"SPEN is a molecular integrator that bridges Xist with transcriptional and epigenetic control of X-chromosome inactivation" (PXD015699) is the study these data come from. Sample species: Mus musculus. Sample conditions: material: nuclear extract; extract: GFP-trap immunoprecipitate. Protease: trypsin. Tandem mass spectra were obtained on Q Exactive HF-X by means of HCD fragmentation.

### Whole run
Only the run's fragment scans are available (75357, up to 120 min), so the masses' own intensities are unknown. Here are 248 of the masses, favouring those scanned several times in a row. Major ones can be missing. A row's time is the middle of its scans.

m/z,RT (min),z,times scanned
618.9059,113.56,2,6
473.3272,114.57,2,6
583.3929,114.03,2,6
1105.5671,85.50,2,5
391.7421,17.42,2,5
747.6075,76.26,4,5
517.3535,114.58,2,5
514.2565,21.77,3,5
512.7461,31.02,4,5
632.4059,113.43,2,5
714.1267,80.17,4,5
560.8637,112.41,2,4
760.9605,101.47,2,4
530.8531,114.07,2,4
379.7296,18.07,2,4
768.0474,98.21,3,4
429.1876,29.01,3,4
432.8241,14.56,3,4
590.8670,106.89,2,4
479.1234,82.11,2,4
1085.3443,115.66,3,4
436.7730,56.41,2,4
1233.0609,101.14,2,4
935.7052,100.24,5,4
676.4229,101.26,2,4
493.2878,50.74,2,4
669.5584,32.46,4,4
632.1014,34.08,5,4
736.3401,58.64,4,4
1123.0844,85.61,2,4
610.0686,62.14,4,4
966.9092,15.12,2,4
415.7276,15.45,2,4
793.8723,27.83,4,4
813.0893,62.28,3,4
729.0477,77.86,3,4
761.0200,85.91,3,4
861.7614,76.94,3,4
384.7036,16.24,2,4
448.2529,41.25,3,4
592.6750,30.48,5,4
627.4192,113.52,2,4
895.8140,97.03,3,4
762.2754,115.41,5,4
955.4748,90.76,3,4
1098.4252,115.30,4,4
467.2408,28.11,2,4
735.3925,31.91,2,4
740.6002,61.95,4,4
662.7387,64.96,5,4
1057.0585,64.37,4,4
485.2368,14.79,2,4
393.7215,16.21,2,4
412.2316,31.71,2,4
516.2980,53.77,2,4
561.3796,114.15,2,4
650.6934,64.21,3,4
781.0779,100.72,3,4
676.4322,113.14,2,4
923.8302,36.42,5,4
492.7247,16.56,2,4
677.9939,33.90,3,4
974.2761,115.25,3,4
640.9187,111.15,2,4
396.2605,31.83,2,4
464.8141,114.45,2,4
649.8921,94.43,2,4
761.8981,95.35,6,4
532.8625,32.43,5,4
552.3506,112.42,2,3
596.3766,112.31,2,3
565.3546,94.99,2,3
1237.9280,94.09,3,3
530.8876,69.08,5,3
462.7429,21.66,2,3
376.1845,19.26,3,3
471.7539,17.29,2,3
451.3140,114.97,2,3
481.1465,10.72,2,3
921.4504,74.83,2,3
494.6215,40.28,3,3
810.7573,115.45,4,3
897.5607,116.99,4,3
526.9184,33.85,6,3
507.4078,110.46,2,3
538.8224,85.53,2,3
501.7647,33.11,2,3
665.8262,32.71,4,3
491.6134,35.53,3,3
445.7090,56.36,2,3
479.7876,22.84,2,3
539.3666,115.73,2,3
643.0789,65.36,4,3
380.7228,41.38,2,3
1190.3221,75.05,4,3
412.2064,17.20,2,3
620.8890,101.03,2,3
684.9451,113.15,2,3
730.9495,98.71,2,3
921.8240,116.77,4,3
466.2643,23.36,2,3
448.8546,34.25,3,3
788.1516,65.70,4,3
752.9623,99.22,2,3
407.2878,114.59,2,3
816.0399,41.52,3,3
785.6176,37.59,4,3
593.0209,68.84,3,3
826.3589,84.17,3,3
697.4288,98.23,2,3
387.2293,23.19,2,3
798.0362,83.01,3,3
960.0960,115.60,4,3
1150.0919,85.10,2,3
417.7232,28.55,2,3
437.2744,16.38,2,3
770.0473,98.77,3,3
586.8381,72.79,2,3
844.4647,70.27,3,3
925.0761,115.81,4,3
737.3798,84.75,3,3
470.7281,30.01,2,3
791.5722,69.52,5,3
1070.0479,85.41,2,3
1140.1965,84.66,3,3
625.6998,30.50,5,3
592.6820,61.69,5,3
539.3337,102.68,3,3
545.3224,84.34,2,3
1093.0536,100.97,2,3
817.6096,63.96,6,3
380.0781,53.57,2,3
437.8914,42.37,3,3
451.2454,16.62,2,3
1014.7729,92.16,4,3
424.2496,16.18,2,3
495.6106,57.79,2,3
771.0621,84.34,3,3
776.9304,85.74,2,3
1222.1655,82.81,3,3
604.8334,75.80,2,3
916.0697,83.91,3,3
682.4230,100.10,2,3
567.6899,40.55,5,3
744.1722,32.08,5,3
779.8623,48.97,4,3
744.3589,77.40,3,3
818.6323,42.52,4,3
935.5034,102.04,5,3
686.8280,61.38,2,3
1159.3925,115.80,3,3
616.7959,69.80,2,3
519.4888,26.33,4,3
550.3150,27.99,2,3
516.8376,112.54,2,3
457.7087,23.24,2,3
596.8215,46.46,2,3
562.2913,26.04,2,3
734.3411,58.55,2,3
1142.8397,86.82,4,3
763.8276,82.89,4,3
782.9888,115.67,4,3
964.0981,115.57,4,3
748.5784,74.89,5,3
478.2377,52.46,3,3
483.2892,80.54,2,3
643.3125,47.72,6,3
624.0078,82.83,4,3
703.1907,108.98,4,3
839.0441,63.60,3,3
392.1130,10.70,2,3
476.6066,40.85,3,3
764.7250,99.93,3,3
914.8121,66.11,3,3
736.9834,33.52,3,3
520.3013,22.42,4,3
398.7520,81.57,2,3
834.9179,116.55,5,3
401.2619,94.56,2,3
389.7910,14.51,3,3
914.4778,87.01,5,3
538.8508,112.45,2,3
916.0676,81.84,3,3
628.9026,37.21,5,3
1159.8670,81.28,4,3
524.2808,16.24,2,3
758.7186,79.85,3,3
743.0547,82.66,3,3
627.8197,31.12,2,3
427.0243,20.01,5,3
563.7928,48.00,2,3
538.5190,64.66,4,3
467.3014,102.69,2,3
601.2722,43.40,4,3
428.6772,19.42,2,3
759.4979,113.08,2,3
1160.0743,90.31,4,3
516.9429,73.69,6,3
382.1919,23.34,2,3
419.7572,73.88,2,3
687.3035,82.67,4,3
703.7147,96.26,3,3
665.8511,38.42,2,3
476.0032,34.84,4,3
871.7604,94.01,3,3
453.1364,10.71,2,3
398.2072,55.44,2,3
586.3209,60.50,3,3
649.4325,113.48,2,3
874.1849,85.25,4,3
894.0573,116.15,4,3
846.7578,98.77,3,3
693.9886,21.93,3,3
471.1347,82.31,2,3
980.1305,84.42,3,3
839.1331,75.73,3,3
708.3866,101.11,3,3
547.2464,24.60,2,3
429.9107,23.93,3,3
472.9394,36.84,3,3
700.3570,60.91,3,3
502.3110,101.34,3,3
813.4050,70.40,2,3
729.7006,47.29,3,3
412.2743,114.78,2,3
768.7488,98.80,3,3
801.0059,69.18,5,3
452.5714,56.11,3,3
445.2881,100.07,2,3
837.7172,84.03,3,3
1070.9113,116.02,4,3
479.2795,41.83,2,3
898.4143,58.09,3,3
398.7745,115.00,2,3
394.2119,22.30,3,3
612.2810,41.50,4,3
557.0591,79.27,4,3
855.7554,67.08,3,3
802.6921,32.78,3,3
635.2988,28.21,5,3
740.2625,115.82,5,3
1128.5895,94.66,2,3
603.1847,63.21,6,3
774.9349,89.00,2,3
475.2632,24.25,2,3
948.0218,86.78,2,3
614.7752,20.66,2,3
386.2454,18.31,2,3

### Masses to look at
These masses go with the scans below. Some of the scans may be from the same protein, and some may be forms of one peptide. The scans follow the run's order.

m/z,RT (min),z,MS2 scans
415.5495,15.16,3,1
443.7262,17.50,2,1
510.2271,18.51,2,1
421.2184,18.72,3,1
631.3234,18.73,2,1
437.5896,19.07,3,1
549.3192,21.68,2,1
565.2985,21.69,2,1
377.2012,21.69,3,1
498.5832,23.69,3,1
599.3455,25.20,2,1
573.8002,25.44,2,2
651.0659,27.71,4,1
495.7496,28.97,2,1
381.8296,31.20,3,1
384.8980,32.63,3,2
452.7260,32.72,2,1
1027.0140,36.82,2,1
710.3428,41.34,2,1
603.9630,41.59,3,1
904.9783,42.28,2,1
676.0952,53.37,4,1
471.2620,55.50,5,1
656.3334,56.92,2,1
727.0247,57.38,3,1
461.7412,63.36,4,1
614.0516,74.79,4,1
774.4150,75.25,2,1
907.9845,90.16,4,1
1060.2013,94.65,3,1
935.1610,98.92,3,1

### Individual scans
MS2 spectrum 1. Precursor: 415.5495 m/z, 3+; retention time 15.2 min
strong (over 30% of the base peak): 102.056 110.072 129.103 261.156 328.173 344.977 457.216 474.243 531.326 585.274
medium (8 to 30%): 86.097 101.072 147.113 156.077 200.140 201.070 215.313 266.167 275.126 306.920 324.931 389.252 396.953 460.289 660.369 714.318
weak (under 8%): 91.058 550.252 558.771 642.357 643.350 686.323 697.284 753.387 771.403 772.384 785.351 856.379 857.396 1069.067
Peptide candidates:
#1 RGNEQEAAKNK, 0.99
Protein: Thyroid hormone receptor-associated protein 3 (Thrap3, Q569Z6)
Fragment matches:
* 129.103 = y1-H2O
* 457.216 = b4
* 102.056 = E immonium
* 328.173 = b3
* 261.156 = y2
* 585.274 = b5
* 531.326 = y5
* 460.289 = y4
* 147.113 = y1
* 156.077 = b3-NH3++
* 660.369 = y6
* 101.072 = Q immonium
* 714.318 = b6
* 200.140 = int(AK)
* 266.167 = y5++
* 389.252 = y3
* 642.357 = y6-H2O
* 697.284 = b6-NH3
* 686.323 = a6
* 785.351 = b7
* 771.403 = y7-NH3

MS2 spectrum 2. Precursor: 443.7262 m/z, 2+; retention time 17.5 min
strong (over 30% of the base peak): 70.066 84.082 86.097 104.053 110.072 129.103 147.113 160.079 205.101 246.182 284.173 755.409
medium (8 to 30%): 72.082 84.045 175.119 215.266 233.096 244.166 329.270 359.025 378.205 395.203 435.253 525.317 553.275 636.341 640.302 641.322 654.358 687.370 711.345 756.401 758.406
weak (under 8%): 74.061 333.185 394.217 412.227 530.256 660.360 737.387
Peptide candidates:
#1 MTEIQHK, 0.99
Protein: ATP-dependent RNA helicase DDX18 (Ddx18, Q8K363)
Fragment matches:
* 104.053 = M immonium
* 129.103 = y1-H2O
* 84.082 = K-NH3 immonium
* 147.113 = y1
* 205.101 = a2
* 110.072 = H immonium
* 755.409 = y6
* 86.097 = L/I immonium
* 284.173 = y2
* 654.358 = y5
* 233.096 = b2
* 525.317 = y4
* 84.045 = E-H2O immonium
* 636.341 = y5-H2O
* 378.205 = y6++
* 395.203 = y3-NH3
* 412.227 = y3
* 74.061 = T immonium
* 737.387 = y6-H2O

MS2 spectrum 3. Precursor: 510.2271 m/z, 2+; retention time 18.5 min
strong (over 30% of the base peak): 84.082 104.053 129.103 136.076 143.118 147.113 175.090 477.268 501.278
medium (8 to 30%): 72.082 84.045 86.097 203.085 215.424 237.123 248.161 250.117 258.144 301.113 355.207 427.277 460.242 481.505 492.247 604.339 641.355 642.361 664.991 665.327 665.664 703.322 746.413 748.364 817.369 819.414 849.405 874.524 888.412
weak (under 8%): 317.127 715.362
Peptide candidates:
#1 MANDAGPDTK, 0.99
Protein: ATP-dependent RNA helicase DDX18 (Ddx18, Q8K363)
Fragment matches:
* 129.103 = y1-H2O
* 147.113 = y1
* 175.090 = a2
* 104.053 = M immonium
* 84.082 = K-NH3 immonium
* 203.085 = b2
* 248.161 = y2
* 817.369 = y8
* 703.322 = y7
* 460.242 = y4
* 888.412 = y9
* 301.113 = int(AND)
* 317.127 = b3

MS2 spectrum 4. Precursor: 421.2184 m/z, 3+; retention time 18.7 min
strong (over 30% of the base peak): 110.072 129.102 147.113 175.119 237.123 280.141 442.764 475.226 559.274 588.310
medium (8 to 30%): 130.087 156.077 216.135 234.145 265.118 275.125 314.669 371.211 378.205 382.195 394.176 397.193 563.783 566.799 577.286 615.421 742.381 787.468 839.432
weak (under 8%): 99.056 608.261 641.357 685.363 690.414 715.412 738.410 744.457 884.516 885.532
Peptide candidates:
#1 EHRPGPIGNER, 0.99
Protein: Protein PRRC2B (Prrc2b, Q7TPM1)
Fragment matches:
* 475.226 = y4
* 559.274 = b5-H2O
* 110.072 = H immonium
* 175.119 = y1
* 588.310 = y5
* 280.141 = b5-H2O++
* 378.205 = y10+++
* 566.799 = y10++
* 577.286 = b5
* 742.381 = y7
* 839.432 = y8
* 685.363 = y6

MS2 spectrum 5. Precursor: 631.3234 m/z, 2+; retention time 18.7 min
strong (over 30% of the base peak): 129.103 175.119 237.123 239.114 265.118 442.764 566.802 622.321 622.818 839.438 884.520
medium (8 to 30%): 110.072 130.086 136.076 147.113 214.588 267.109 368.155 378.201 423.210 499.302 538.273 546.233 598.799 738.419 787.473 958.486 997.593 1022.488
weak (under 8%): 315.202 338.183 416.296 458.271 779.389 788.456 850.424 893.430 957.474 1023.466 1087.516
Same neutral mass as scan 4, at another charge and at about the same time. The peaks in common include scan 4's y1, y8 and y10++.
Peptide candidates:
#1 EHRPGPIGNER, 0.99
Protein: Protein PRRC2B (Prrc2b, Q7TPM1)
Fragment matches:
* 566.802 = y10++
* 622.818 = prec-H2O++ isotope
* 622.321 = prec-H2O++
* 175.119 = y1
* 239.114 = a2
* 839.438 = y8
* 110.072 = H immonium
* 423.210 = b3
* 958.486 = b9
* 267.109 = b2

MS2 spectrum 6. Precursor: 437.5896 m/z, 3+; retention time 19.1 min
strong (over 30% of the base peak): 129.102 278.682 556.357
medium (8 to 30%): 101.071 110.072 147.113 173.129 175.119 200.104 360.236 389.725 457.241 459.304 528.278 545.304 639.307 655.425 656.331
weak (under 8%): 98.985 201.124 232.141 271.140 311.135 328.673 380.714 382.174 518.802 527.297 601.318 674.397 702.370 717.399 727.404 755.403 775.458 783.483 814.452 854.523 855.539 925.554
Peptide candidates:
#1 KEQAAQVPVKGR, 0.99
Protein: Protein PRRC2B (Prrc2b, Q7TPM1)
Fragment matches:
* 556.357 = y5
* 278.682 = y5++
* 175.119 = y1
* 528.278 = b5
* 101.071 = Q immonium
* 656.331 = b6
* 360.236 = y3
* 459.304 = y4
* 639.307 = b6-NH3
* 457.241 = b4
* 200.104 = int(QA)
* 655.425 = y6
* 755.403 = b7
* 232.141 = y2
* 271.140 = int(QAA)
* 518.802 = y10-NH3++
* 328.673 = b6++
* 925.554 = y9
* 783.483 = y7
* 854.523 = y8

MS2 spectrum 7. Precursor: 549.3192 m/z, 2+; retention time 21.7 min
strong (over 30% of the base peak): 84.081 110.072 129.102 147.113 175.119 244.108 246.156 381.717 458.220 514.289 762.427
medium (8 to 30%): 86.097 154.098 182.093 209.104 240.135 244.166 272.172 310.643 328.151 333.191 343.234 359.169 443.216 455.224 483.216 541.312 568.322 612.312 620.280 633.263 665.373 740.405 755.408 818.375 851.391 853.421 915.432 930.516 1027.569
Against scan 6, this peptide measures about 213.12 Da lighter. Shared peaks include scan 6's b7. Shifted by that mass: that scan's y3 to 147.113 (y1 here), y5 to 343.234 (y3 here).
Peptide candidates:
#1 KEQAAQVPVK, 0.60
#2 other, 0.40
Protein: Protein PRRC2B (Prrc2b, Q7TPM1), if the peptide is right
Fragment matches:
* 129.102 = y1-H2O
* 84.081 = K-NH3 immonium
* 147.113 = y1
* 343.234 = y3
* 240.135 = b2-H2O
* 755.408 = b7
Probable co-eluting peptide: HAHHHPPAPPPAAGPR [z=3] - y1 175.119, b2 209.104, y2 272.172, y6 568.322, b5 620.280, y7 665.373, y8 762.427, y10 930.516, y11 1027.569

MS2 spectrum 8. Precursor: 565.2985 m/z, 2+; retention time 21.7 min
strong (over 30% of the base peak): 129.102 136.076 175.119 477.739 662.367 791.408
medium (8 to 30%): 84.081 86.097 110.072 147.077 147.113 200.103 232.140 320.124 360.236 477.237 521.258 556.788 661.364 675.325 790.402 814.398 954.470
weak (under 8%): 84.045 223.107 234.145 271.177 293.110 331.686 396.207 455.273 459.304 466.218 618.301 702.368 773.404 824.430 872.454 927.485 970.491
Peptide candidates:
#1 AAGVRGPSQMR, 0.99
Protein: Zinc finger CCCH-type antiviral protein 1 (Zc3hav1, Q3UPF5)
Fragment matches:
* 175.119 = y1
* 556.788 = prec-NH3++
* 675.325 = y6
* 814.398 = y7-NH3
* 200.103 = b3
* 824.430 = b9
* 84.045 = Q-NH3 immonium
* 455.273 = b5
* 970.491 = y9-NH3
* 618.301 = y5

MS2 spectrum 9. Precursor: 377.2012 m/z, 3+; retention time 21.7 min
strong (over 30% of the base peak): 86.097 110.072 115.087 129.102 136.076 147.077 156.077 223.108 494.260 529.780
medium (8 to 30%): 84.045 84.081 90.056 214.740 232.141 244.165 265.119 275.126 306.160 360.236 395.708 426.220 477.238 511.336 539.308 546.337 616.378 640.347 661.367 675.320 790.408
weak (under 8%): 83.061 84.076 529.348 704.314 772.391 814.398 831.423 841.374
Peptide candidates:
#1 AAGVRGPSQMR, 0.99
Protein: Zinc finger CCCH-type antiviral protein 1 (Zc3hav1, Q3UPF5)
Fragment matches:
* 494.260 = y9++
* 115.087 = a2
* 529.780 = y10++
* 84.045 = Q-NH3 immonium
* 306.160 = y2
* 675.320 = y6
* 814.398 = y7-NH3
* 831.423 = y7

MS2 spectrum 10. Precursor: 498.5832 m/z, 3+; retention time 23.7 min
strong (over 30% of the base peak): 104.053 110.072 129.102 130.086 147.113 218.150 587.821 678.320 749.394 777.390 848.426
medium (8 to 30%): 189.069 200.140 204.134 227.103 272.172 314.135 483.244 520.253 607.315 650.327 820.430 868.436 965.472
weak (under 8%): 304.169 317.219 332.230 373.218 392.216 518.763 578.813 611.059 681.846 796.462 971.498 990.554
Peptide candidates:
#1 MGMPSGHHVEVKGK, 0.99
Protein: Zinc finger CCCH-type antiviral protein 1 (Zc3hav1, Q3UPF5)
Fragment matches:
* 129.102 = y1-H2O
* 147.113 = y1
* 104.053 = M immonium
* 130.086 = y1-NH3
* 587.821 = y11++
* 110.072 = H immonium
* 189.069 = b2
* 204.134 = y2
* 332.230 = y3
* 578.813 = y11-H2O++
* 796.462 = y7
* 681.846 = y13++
* 392.216 = y11+++
* 990.554 = y9

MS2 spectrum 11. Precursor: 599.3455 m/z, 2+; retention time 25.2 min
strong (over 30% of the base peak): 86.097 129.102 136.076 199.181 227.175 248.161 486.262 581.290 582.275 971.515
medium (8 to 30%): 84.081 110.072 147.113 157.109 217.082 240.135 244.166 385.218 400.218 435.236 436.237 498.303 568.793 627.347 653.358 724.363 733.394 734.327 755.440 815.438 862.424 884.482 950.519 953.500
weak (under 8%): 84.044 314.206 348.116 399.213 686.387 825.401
Peptide candidates:
#1 LLSEKEIHTK, 0.99
Protein: Nucleoprotein TPR (Tpr, F6ZDS4)
Fragment matches:
* 199.181 = a2
* 86.097 = L/I immonium
* 129.102 = y1-H2O
* 971.515 = y8
* 227.175 = b2
* 486.262 = y8++
* 248.161 = y2
* 84.081 = K-NH3 immonium
* 147.113 = y1
* 110.072 = H immonium
* 755.440 = y6
* 385.218 = y3
* 627.347 = y5
* 953.500 = y8-H2O
* 498.303 = y4
* 217.082 = int(SE)
* 884.482 = y7
* 84.044 = E-H2O immonium
* 314.206 = b3

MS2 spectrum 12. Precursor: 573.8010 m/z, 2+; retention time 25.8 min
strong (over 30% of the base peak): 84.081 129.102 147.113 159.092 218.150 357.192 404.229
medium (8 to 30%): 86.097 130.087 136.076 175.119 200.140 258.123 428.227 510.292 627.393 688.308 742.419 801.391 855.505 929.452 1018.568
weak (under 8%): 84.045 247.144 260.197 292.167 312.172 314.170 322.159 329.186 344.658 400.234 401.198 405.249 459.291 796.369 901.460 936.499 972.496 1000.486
Peptide candidates:
#1 RAAEMELQAK, 0.99
Protein: Homeobox protein TGIF1 (Tgif1, P70284)
Fragment matches:
* 129.102 = y1-H2O
* 84.081 = K-NH3 immonium
* 218.150 = y2
* 147.113 = y1
* 86.097 = L/I immonium
* 428.227 = b4
* 688.308 = b6
* 130.087 = y1-NH3
* 929.452 = b8
* 801.391 = b7
* 200.140 = y2-H2O
* 1000.486 = b9
* 344.658 = b6++
* 972.496 = a9
* 84.045 = E-H2O immonium
* 901.460 = a8
* 329.186 = y3-NH3
* 459.291 = y4
* 401.198 = b7++

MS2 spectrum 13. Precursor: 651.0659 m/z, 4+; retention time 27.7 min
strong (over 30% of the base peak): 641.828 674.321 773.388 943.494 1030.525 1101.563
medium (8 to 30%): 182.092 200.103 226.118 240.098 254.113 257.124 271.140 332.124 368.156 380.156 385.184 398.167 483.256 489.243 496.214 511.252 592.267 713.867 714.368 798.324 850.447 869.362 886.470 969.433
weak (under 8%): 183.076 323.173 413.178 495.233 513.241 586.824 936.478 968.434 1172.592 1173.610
Peptide candidates:
#1 QQQQQQQQQQQQQQQEQLYK, 0.60
#2 other, 0.40
Protein: Protein PRRC2B (Prrc2b, Q7TPM1), if the peptide is right
Fragment matches:
* 240.098 = b2-NH3
* 257.124 = b2
* 385.184 = b3
* 368.156 = b3-NH3
* 496.214 = b4-NH3
* 513.241 = b4
* 495.233 = b4-H2O
* 936.478 = y7

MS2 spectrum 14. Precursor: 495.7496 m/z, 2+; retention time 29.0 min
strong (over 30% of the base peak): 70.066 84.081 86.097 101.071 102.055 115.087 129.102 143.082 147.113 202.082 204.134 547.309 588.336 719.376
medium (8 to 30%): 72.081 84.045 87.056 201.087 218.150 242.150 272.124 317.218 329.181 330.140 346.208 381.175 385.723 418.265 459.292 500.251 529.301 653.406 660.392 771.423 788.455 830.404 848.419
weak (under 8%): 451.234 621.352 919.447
Against scan 12, the neutral mass is about 156.10 Da lighter. The peaks in common include scan 12's y1, y2 and y4. Moved by the same mass: scan 12's b4 to 272.124 (b3 here).
Peptide candidates:
#1 AAEMELQAK, 0.99
Protein: Homeobox protein TGIF1 (Tgif1, P70284)
Fragment matches:
* 115.087 = a2
* 143.082 = b2
* 86.097 = L/I immonium
* 129.102 = y1-H2O
* 84.081 = K-NH3 immonium
* 102.055 = E immonium
* 147.113 = y1
* 101.071 = Q immonium
* 719.376 = y6
* 588.336 = y5
* 84.045 = E-H2O immonium
* 459.292 = y4
* 218.150 = y2
* 848.419 = y7
* 272.124 = b3
* 201.087 = int(AE)
* 346.208 = y3
* 329.181 = y3-NH3
* 242.150 = int(LQ)
* 830.404 = y7-H2O
* 919.447 = y8

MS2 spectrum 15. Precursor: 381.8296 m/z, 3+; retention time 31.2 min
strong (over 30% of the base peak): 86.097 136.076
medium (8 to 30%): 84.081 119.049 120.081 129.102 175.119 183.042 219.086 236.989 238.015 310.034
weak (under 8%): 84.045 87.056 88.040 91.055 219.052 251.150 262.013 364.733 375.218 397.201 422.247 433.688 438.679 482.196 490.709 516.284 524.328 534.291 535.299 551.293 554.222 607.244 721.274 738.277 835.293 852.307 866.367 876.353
Peptide candidates: not identified

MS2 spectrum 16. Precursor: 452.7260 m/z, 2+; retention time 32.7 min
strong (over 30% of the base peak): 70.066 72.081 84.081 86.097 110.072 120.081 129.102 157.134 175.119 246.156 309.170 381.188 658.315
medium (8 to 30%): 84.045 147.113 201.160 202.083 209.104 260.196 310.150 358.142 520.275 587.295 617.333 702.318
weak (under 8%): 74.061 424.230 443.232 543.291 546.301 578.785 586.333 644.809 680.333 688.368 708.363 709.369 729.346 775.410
Peptide candidates:
#1 ESAPMELK, 0.99
Protein: Protein PRRC2B (Prrc2b, Q7TPM1)
Fragment matches:
* 86.097 = L/I immonium
* 70.066 = P immonium
* 129.102 = y1-H2O
* 309.170 = y5++
* 84.081 = K-NH3 immonium
* 84.045 = E-H2O immonium
* 147.113 = y1
* 617.333 = y5
* 358.142 = int(PME)
* 260.196 = y2
* 520.275 = y4
* 688.368 = y6

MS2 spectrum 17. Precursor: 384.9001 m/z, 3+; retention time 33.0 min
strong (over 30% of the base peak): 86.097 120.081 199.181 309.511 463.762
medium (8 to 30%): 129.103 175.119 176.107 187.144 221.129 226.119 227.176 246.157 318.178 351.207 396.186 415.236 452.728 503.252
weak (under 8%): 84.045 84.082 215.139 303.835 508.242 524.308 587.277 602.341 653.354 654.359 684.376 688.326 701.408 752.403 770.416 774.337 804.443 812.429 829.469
Peptide candidates:
#1 LLPQVEAARR, 0.99
Protein: Centrosomal AT-AC splicing factor (Cenatac, Q4VA36)
Fragment matches:
* 463.762 = y8++
* 86.097 = L/I immonium
* 199.181 = a2
* 309.511 = y8+++
* 175.119 = y1
* 415.236 = y7++
* 226.119 = int(PQ)
* 351.207 = y6++
* 227.176 = b2
* 84.045 = E-H2O immonium
* 684.376 = y6-NH3
* 701.408 = y6
* 602.341 = y5
* 829.469 = y7

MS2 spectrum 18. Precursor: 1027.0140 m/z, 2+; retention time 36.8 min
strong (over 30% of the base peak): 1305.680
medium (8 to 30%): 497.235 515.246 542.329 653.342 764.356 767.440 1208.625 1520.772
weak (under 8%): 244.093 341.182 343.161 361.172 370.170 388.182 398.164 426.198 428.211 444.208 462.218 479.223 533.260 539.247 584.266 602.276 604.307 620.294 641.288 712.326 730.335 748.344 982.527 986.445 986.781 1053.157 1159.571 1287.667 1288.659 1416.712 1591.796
Peptide candidates:
#1 SSSVTASQPPESQPQPGLQK, 0.90
Protein: Protein PRRC2B (Prrc2b, Q7TPM1)
Fragment matches:
* 1305.680 = y12
* 542.329 = y5
* 767.440 = y7
* 653.342 = y12++
* 1208.625 = y11
* 515.246 = b6-H2O
* 1520.772 = y14
* 343.161 = b4-H2O
* 1416.712 = y13-NH3
* 244.093 = b3-H2O
* 730.335 = b8-H2O
* 539.247 = int(PPESQ)
* 533.260 = b6
* 602.276 = b7-H2O
* 462.218 = b5
* 444.208 = b5-H2O
* 748.344 = b8
* 1288.659 = y12-NH3
* 982.527 = y9
* 1591.796 = y15
* 620.294 = b7
* 1287.667 = y12-H2O
* 388.182 = int(TASQ)
* 361.172 = b4

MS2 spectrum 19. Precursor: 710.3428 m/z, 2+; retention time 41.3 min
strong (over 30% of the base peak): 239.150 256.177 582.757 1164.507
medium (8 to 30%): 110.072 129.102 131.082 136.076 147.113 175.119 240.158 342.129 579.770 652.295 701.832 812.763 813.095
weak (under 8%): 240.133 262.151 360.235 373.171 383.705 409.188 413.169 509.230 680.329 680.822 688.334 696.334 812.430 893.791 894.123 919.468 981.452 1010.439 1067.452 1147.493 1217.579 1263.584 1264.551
Peptide candidates:
#1 RVPYHDPQIS(+79.97)K, 0.50
#2 RVPY(+79.97)HDPQISK, 0.40
#3 other, 0.10
Same sequence; the site is what is uncertain.
Protein: Nuclear protein MDM1 (Mdm1, Q9D067)
Fragment matches (top candidate):
* 239.150 = b2-NH3
* 1164.507 = y9
* 256.177 = b2
* 582.757 = y9++
* 129.102 = y1-H2O
* 701.832 = prec-NH3++
* 110.072 = H immonium
* 136.076 = Y immonium
* 147.113 = y1
* 1263.584 = y10
* 1067.452 = y8
* 409.188 = y3-H2O

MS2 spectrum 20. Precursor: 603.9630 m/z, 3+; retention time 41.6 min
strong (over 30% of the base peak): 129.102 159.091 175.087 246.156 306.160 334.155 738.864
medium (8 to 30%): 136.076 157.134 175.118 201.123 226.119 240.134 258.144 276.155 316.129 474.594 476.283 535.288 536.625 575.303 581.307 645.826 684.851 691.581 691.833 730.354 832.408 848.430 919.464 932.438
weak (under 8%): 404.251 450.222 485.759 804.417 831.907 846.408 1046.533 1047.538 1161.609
Peptide candidates:
#1 FWWENKANAQMKEK, 0.99
Protein: Centrosomal AT-AC splicing factor (Cenatac, Q4VA36)
Fragment matches:
* 129.102 = y1-H2O
* 738.864 = y12++
* 306.160 = a2
* 159.091 = W immonium
* 334.155 = b2
* 730.354 = y12-NH3++
* 919.464 = y8
* 581.307 = y10++
* 848.430 = y7
* 645.826 = y11++
* 258.144 = y2-H2O
* 535.288 = y4
* 276.155 = y2
* 832.408 = y13++ isotope
* 404.251 = y3
* 831.907 = y13++
* 1161.609 = y10

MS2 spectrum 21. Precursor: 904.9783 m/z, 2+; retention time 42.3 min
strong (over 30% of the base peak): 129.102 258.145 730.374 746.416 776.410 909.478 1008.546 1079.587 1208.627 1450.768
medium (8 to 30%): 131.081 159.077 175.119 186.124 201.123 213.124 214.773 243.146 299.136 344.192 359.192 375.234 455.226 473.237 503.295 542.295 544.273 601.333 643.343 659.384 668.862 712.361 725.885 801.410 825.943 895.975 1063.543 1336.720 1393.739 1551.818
Peptide candidates:
#1 SAVTGGKEAVYSGVQSLR, 0.99
Protein: Zinc finger CCCH-type antiviral protein 1 (Zc3hav1, Q3UPF5)
Fragment matches:
* 909.478 = y8
* 1208.627 = y11
* 1079.587 = y10
* 1008.546 = y9
* 746.416 = y7
* 776.410 = y15++
* 1450.768 = y14
* 258.145 = b3
* 730.374 = b8
* 159.077 = b2
* 1551.818 = y15
* 895.975 = prec-H2O++
* 175.119 = y1
* 344.192 = int(TGGK)
* 801.410 = b9
* 825.943 = y16++
* 359.192 = b4
* 659.384 = y6
* 1393.739 = y13
* 186.124 = int(GK)
* 473.237 = b6
* 712.361 = b8-H2O
* 725.885 = y14++
* 1336.720 = y12
* 243.146 = int(GGK)
* 503.295 = y4
* 455.226 = b6-H2O
* 201.123 = int(VT)
* 375.234 = y3
* 668.862 = y12++
* 601.333 = b7
* 131.081 = a2
* 1063.543 = b11

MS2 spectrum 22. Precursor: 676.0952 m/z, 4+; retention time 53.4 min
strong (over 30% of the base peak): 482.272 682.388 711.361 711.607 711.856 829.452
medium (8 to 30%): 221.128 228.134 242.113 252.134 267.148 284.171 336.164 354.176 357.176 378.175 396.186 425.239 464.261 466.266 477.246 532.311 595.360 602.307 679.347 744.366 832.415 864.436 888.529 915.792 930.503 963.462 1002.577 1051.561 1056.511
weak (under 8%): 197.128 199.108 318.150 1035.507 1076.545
Peptide candidates:
#1 RSSTSQTVSTPAPEPVIDSTEAIEAK, 0.60
#2 other, 0.40
Protein: Nucleoprotein TPR (Tpr, F6ZDS4), if the peptide is right
Fragment matches:
* 602.307 = b12++
* 744.366 = y7-NH3
* 963.462 = y9
* 1076.545 = y10
* 1035.507 = b10

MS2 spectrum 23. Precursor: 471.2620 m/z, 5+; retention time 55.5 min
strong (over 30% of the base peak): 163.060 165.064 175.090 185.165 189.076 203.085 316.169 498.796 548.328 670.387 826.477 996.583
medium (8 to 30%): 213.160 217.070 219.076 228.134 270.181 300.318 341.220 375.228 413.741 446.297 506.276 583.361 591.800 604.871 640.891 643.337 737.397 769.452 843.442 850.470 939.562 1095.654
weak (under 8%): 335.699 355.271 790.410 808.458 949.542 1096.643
Peptide candidates:
#1 QNHFTSARMALVGLGVSHSVLK, 0.90
Protein: Cytochrome b-c1 complex subunit 2, mitochondrial (Uqcrc2, Q9DB77)
Fragment matches:
* 826.477 = y8
* 996.583 = y10
* 670.387 = y6
* 498.796 = y10++
* 316.169 = int(MAL)
* 548.328 = y11++
* 270.181 = int(LVG)
* 413.741 = y8++
* 228.134 = int(GLG)
* 604.871 = y12++
* 769.452 = y7
* 583.361 = y5
* 446.297 = y4
* 341.220 = int(ALVG)
* 939.562 = y9
* 1095.654 = y11
* 335.699 = y6++

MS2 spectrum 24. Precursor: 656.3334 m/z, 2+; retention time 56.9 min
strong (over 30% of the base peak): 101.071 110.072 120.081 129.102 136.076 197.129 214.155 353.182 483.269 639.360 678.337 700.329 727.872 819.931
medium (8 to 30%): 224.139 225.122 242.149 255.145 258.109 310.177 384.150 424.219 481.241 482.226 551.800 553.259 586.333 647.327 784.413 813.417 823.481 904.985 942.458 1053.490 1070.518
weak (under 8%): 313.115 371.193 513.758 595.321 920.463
Peptide candidates:
#1 QLQEIFENYK, 0.99
Protein: Nucleoprotein TPR (Tpr, F6ZDS4)
Fragment matches:
* 129.102 = y1-H2O
* 136.076 = Y immonium
* 120.081 = F immonium
* 101.071 = a1
* 214.155 = a2
* 700.329 = y5
* 353.182 = b3-NH3
* 647.327 = prec-H2O++
* 242.149 = b2
* 224.139 = b2-H2O
* 258.109 = int(QE)
* 813.417 = y6
* 424.219 = y3
* 225.122 = b2-NH3
* 942.458 = y7
* 553.259 = y4
* 310.177 = y2
* 482.226 = b4-NH3
* 1070.518 = y8
* 1053.490 = y8-NH3
* 481.241 = b4-H2O
* 371.193 = int(LQE)

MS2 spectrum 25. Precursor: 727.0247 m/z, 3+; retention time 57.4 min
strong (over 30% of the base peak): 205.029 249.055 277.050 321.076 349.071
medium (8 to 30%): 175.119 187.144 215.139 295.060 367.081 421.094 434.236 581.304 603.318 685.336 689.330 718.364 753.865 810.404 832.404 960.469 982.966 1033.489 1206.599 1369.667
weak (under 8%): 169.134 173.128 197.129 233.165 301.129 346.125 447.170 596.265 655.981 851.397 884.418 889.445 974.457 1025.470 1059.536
Peptide candidates:
#1 ITSEELHYFVQNHFTSAR, 0.99
Protein: Cytochrome b-c1 complex subunit 2, mitochondrial (Uqcrc2, Q9DB77)
Fragment matches:
* 187.144 = a2
* 581.304 = y5
* 753.865 = y12++
* 982.966 = y16++
* 960.469 = y8
* 1206.599 = y10
* 175.119 = y1
* 215.139 = b2
* 1033.489 = y17++
* 832.404 = y7
* 689.330 = y17+++
* 434.236 = y4
* 718.364 = y6
* 1369.667 = y11
* 810.404 = b7
* 685.336 = y11++
* 1059.536 = y9
* 197.129 = b2-H2O
* 346.125 = int(SEE)
* 974.457 = y16-NH3++
* 447.170 = int(TSEE)

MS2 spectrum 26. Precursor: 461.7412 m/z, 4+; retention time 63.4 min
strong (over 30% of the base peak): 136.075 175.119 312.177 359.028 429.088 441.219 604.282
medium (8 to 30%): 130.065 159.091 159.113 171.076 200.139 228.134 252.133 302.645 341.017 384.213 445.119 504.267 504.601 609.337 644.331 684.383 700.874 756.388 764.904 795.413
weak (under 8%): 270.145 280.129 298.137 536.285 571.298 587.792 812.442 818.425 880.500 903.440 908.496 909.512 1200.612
Peptide candidates:
#1 ESVQILRDWLYEHR, 0.99
Protein: Homeobox protein TGIF1 (Tgif1, P70284)
Fragment matches:
* 604.282 = y4
* 312.177 = y2
* 136.075 = Y immonium
* 441.219 = y3
* 175.119 = y1
* 644.331 = y9++
* 159.091 = W immonium
* 756.388 = y11-NH3++
* 700.874 = y10++
* 764.904 = y11++
* 228.134 = int(VQ)
* 302.645 = y4++
* 200.139 = int(VQ-CO)
* 571.298 = int(LRDW)
* 298.137 = b3-H2O
* 587.792 = y8++
* 903.440 = y6

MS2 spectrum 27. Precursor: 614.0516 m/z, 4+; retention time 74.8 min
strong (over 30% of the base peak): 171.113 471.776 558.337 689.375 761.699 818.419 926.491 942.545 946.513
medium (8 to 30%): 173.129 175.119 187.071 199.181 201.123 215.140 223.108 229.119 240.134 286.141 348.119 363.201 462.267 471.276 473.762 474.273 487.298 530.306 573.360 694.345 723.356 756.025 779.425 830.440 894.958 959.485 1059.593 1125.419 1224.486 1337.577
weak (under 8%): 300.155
Peptide candidates:
#1 GLDSYEEKEDEVIKEMAAQIR, 0.99
Protein: Centrosomal AT-AC splicing factor (Cenatac, Q4VA36)
Fragment matches:
* 818.419 = y7
* 689.375 = y6
* 946.513 = y8
* 761.699 = y19+++
* 171.113 = b2
* 558.337 = y5
* 175.119 = y1
* 487.298 = y4
* 473.762 = y8++
* 959.485 = y16++
* 1059.593 = y9
* 201.123 = int(LD-CO)
* 723.356 = y18+++
* 894.958 = y15++
* 694.345 = y17+++
* 830.440 = y14++
* 286.141 = b3
* 229.119 = int(LD)
* 530.306 = y9++

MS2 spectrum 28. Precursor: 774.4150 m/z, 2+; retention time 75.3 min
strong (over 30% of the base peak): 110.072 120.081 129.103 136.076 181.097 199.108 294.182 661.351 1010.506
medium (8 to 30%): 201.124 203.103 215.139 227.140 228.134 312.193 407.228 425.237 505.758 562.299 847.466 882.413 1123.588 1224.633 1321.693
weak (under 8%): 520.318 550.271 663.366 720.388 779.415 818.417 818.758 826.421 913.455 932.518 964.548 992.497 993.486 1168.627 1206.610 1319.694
Peptide candidates:
#1 (+42.01)-ALPTLPSYWSSRK, 0.99
Protein: Trichoplein keratin filament-binding protein (Tchp, Q3TVW5)
Fragment matches:
* 1010.506 = y8
* 129.103 = y1-H2O
* 181.097 = int(PT-H2O)
* 294.182 = int(LPT-H2O)
* 136.076 = Y immonium
* 661.351 = y11++
* 199.108 = int(PT)
* 407.228 = b4-H2O
* 1321.693 = y11
* 1224.633 = y10
* 215.139 = int(TL)
* 505.758 = y8++
* 312.193 = int(LPT)
* 562.299 = y9++
* 227.140 = b2
* 425.237 = b4
* 1123.588 = y9
* 520.318 = b5-H2O
* 993.486 = y8-NH3
* 913.455 = y7
* 826.421 = y6
* 992.497 = y8-H2O

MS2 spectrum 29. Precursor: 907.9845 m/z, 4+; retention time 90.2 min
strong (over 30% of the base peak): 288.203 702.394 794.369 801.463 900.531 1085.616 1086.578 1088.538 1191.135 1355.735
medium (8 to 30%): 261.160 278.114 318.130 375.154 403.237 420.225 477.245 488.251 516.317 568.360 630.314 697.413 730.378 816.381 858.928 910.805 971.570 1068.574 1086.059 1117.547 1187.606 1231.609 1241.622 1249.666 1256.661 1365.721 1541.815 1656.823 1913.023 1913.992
Peptide candidates:
#1 AIGVSNQRETTVVWDKVTGEPLYNAVVWLDLR, 0.90
Protein: Glycerol kinase (Gk, Q64516)
Fragment matches:
* 801.463 = y6
* 702.394 = y5
* 900.531 = y7
* 288.203 = y2
* 1191.135 = b22++
* 1085.616 = y9
* 1355.735 = b13
* 1086.059 = b20++
* 1256.661 = b12
* 971.570 = y8
* 1068.574 = y9-NH3
* 516.317 = y4
* 278.114 = int(YN)
* 1541.815 = b14
* 1656.823 = b15
* 488.251 = int(RETT)
* 403.237 = y3

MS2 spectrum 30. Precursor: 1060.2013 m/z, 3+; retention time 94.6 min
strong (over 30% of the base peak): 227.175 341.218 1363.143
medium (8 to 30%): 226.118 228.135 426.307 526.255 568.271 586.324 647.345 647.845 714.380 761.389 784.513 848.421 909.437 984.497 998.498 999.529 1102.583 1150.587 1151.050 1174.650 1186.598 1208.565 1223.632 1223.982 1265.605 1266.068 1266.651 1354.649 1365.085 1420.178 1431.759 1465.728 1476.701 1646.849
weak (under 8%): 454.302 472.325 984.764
Peptide candidates:
#1 IINLPVDDFNEMMSKEQFNEAQLALIR, 0.90
Protein: Nuclear factor erythroid 2-related factor 2 (Nfe2l2, Q60795)
Fragment matches:
* 341.218 = b3
* 1363.143 = y23++
* 227.175 = b2
* 1354.649 = y23-NH3++
* 228.135 = int(IN)
* 1174.650 = y10
* 1431.759 = y12
* 1476.701 = y25++
* 426.307 = a4
* 472.325 = y4
* 454.302 = b4

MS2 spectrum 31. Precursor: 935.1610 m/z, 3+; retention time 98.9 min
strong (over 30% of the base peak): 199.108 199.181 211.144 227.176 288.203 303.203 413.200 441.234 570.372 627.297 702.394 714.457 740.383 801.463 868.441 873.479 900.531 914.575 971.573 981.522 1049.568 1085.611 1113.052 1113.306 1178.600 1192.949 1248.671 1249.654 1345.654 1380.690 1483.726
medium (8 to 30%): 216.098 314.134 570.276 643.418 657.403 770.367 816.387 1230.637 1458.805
Against scan 29, this peptide measures about 825.45 Da lighter. Shared peaks include that scan's y2, y5, y6, y7, y8 and y9.
Peptide candidates:
#1 ETTVVWDKVTGEPLYNAVVWLDLR, 0.90
Protein: Glycerol kinase (Gk, Q64516)
Fragment matches:
* 801.463 = y6
* 288.203 = y2
* 1085.611 = y9
* 702.394 = y5
* 900.531 = y7
* 873.479 = y15++
* 971.573 = y8
* 1248.671 = y10
* 413.200 = b4-H2O
* 1345.654 = b12
* 314.134 = b3-H2O
* 1458.805 = y12

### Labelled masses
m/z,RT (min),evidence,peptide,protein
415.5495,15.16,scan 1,RGNEQEAAKNK,Thrap3
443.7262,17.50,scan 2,MTEIQHK,Ddx18
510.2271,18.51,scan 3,MANDAGPDTK,Ddx18
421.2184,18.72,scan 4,EHRPGPIGNER,Prrc2b
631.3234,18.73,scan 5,EHRPGPIGNER,Prrc2b
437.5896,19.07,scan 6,KEQAAQVPVKGR,Prrc2b
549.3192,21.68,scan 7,KEQAAQVPVK (uncertain),"Prrc2b, if the peptide is right"
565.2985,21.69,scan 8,AAGVRGPSQMR,Zc3hav1
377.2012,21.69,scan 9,AAGVRGPSQMR,Zc3hav1
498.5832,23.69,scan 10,MGMPSGHHVEVKGK,Zc3hav1
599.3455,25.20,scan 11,LLSEKEIHTK,Tpr
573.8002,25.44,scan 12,RAAEMELQAK,Tgif1
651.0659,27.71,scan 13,QQQQQQQQQQQQQQQEQLYK (uncertain),"Prrc2b, if the peptide is right"
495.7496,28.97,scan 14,AAEMELQAK,Tgif1
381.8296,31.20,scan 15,unknown,-
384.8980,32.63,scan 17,LLPQVEAARR,Cenatac
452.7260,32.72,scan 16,ESAPMELK,Prrc2b
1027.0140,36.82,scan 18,SSSVTASQPPESQPQPGLQK,Prrc2b
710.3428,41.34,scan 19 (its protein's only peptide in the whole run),RVPYHDPQIS(+79.97)K (site uncertain),Mdm1 (rests on one peptide)
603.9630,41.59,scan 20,FWWENKANAQMKEK,Cenatac
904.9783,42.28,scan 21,SAVTGGKEAVYSGVQSLR,Zc3hav1
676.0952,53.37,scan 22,RSSTSQTVSTPAPEPVIDSTEAIEAK (uncertain),"Tpr, if the peptide is right"
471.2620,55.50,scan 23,QNHFTSARMALVGLGVSHSVLK,Uqcrc2
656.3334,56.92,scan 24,QLQEIFENYK,Tpr
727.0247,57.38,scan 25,ITSEELHYFVQNHFTSAR,Uqcrc2
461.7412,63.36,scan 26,ESVQILRDWLYEHR,Tgif1
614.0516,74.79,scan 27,GLDSYEEKEDEVIKEMAAQIR,Cenatac
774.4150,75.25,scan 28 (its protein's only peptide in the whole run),(+42.01)-ALPTLPSYWSSRK,Tchp (rests on one peptide)
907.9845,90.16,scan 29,AIGVSNQRETTVVWDKVTGEPLYNAVVWLDLR,Gk
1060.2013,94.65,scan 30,IINLPVDDFNEMMSKEQFNEAQLALIR,Nfe2l2
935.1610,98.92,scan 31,ETTVVWDKVTGEPLYNAVVWLDLR,Gk

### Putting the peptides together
- Scans 2 and 3: 2 peptides of ATP-dependent RNA helicase DDX18 (Ddx18, Q8K363). These scans cover residues 118-127 and 192-198 of its 660 residues.
- Scans 4, 5, 6, 16 and 18: 4 peptides of Protein PRRC2B (Prrc2b, Q7TPM1). These scans cover residues 98-117, 898-909, 1052-1062 and 1443-1450 of its 1486 residues. Scans 7 and 13 may belong here too.
- Scans 8, 9, 10 and 21: 3 peptides of Zinc finger CCCH-type antiviral protein 1 (Zc3hav1, Q3UPF5). These scans cover residues 312-322, 369-382 and 498-515 of its 946 residues.
- Scans 11 and 24: 2 peptides of Nucleoprotein TPR (Tpr, F6ZDS4). These scans cover residues 748-757 and 1431-1440 of its 2431 residues. Scan 22 may belong here too.
- Scans 12, 14 and 26: 3 peptides of Homeobox protein TGIF1 (Tgif1, P70284). These scans cover residues 45-58 and 260-269 of its 272 residues.
- Scans 17, 20 and 27: 3 peptides of Centrosomal AT-AC splicing factor (Cenatac, Q4VA36). These scans cover residues 37-46, 105-118 and 136-156 of its 332 residues.
- Scans 23 and 25: 2 peptides of Cytochrome b-c1 complex subunit 2, mitochondrial (Uqcrc2, Q9DB77). These scans cover residues 200-231 of its 453 residues.
- Scans 29 and 31: 2 peptides of Glycerol kinase (Gk, Q64516). These scans cover residues 87-118 of its 559 residues.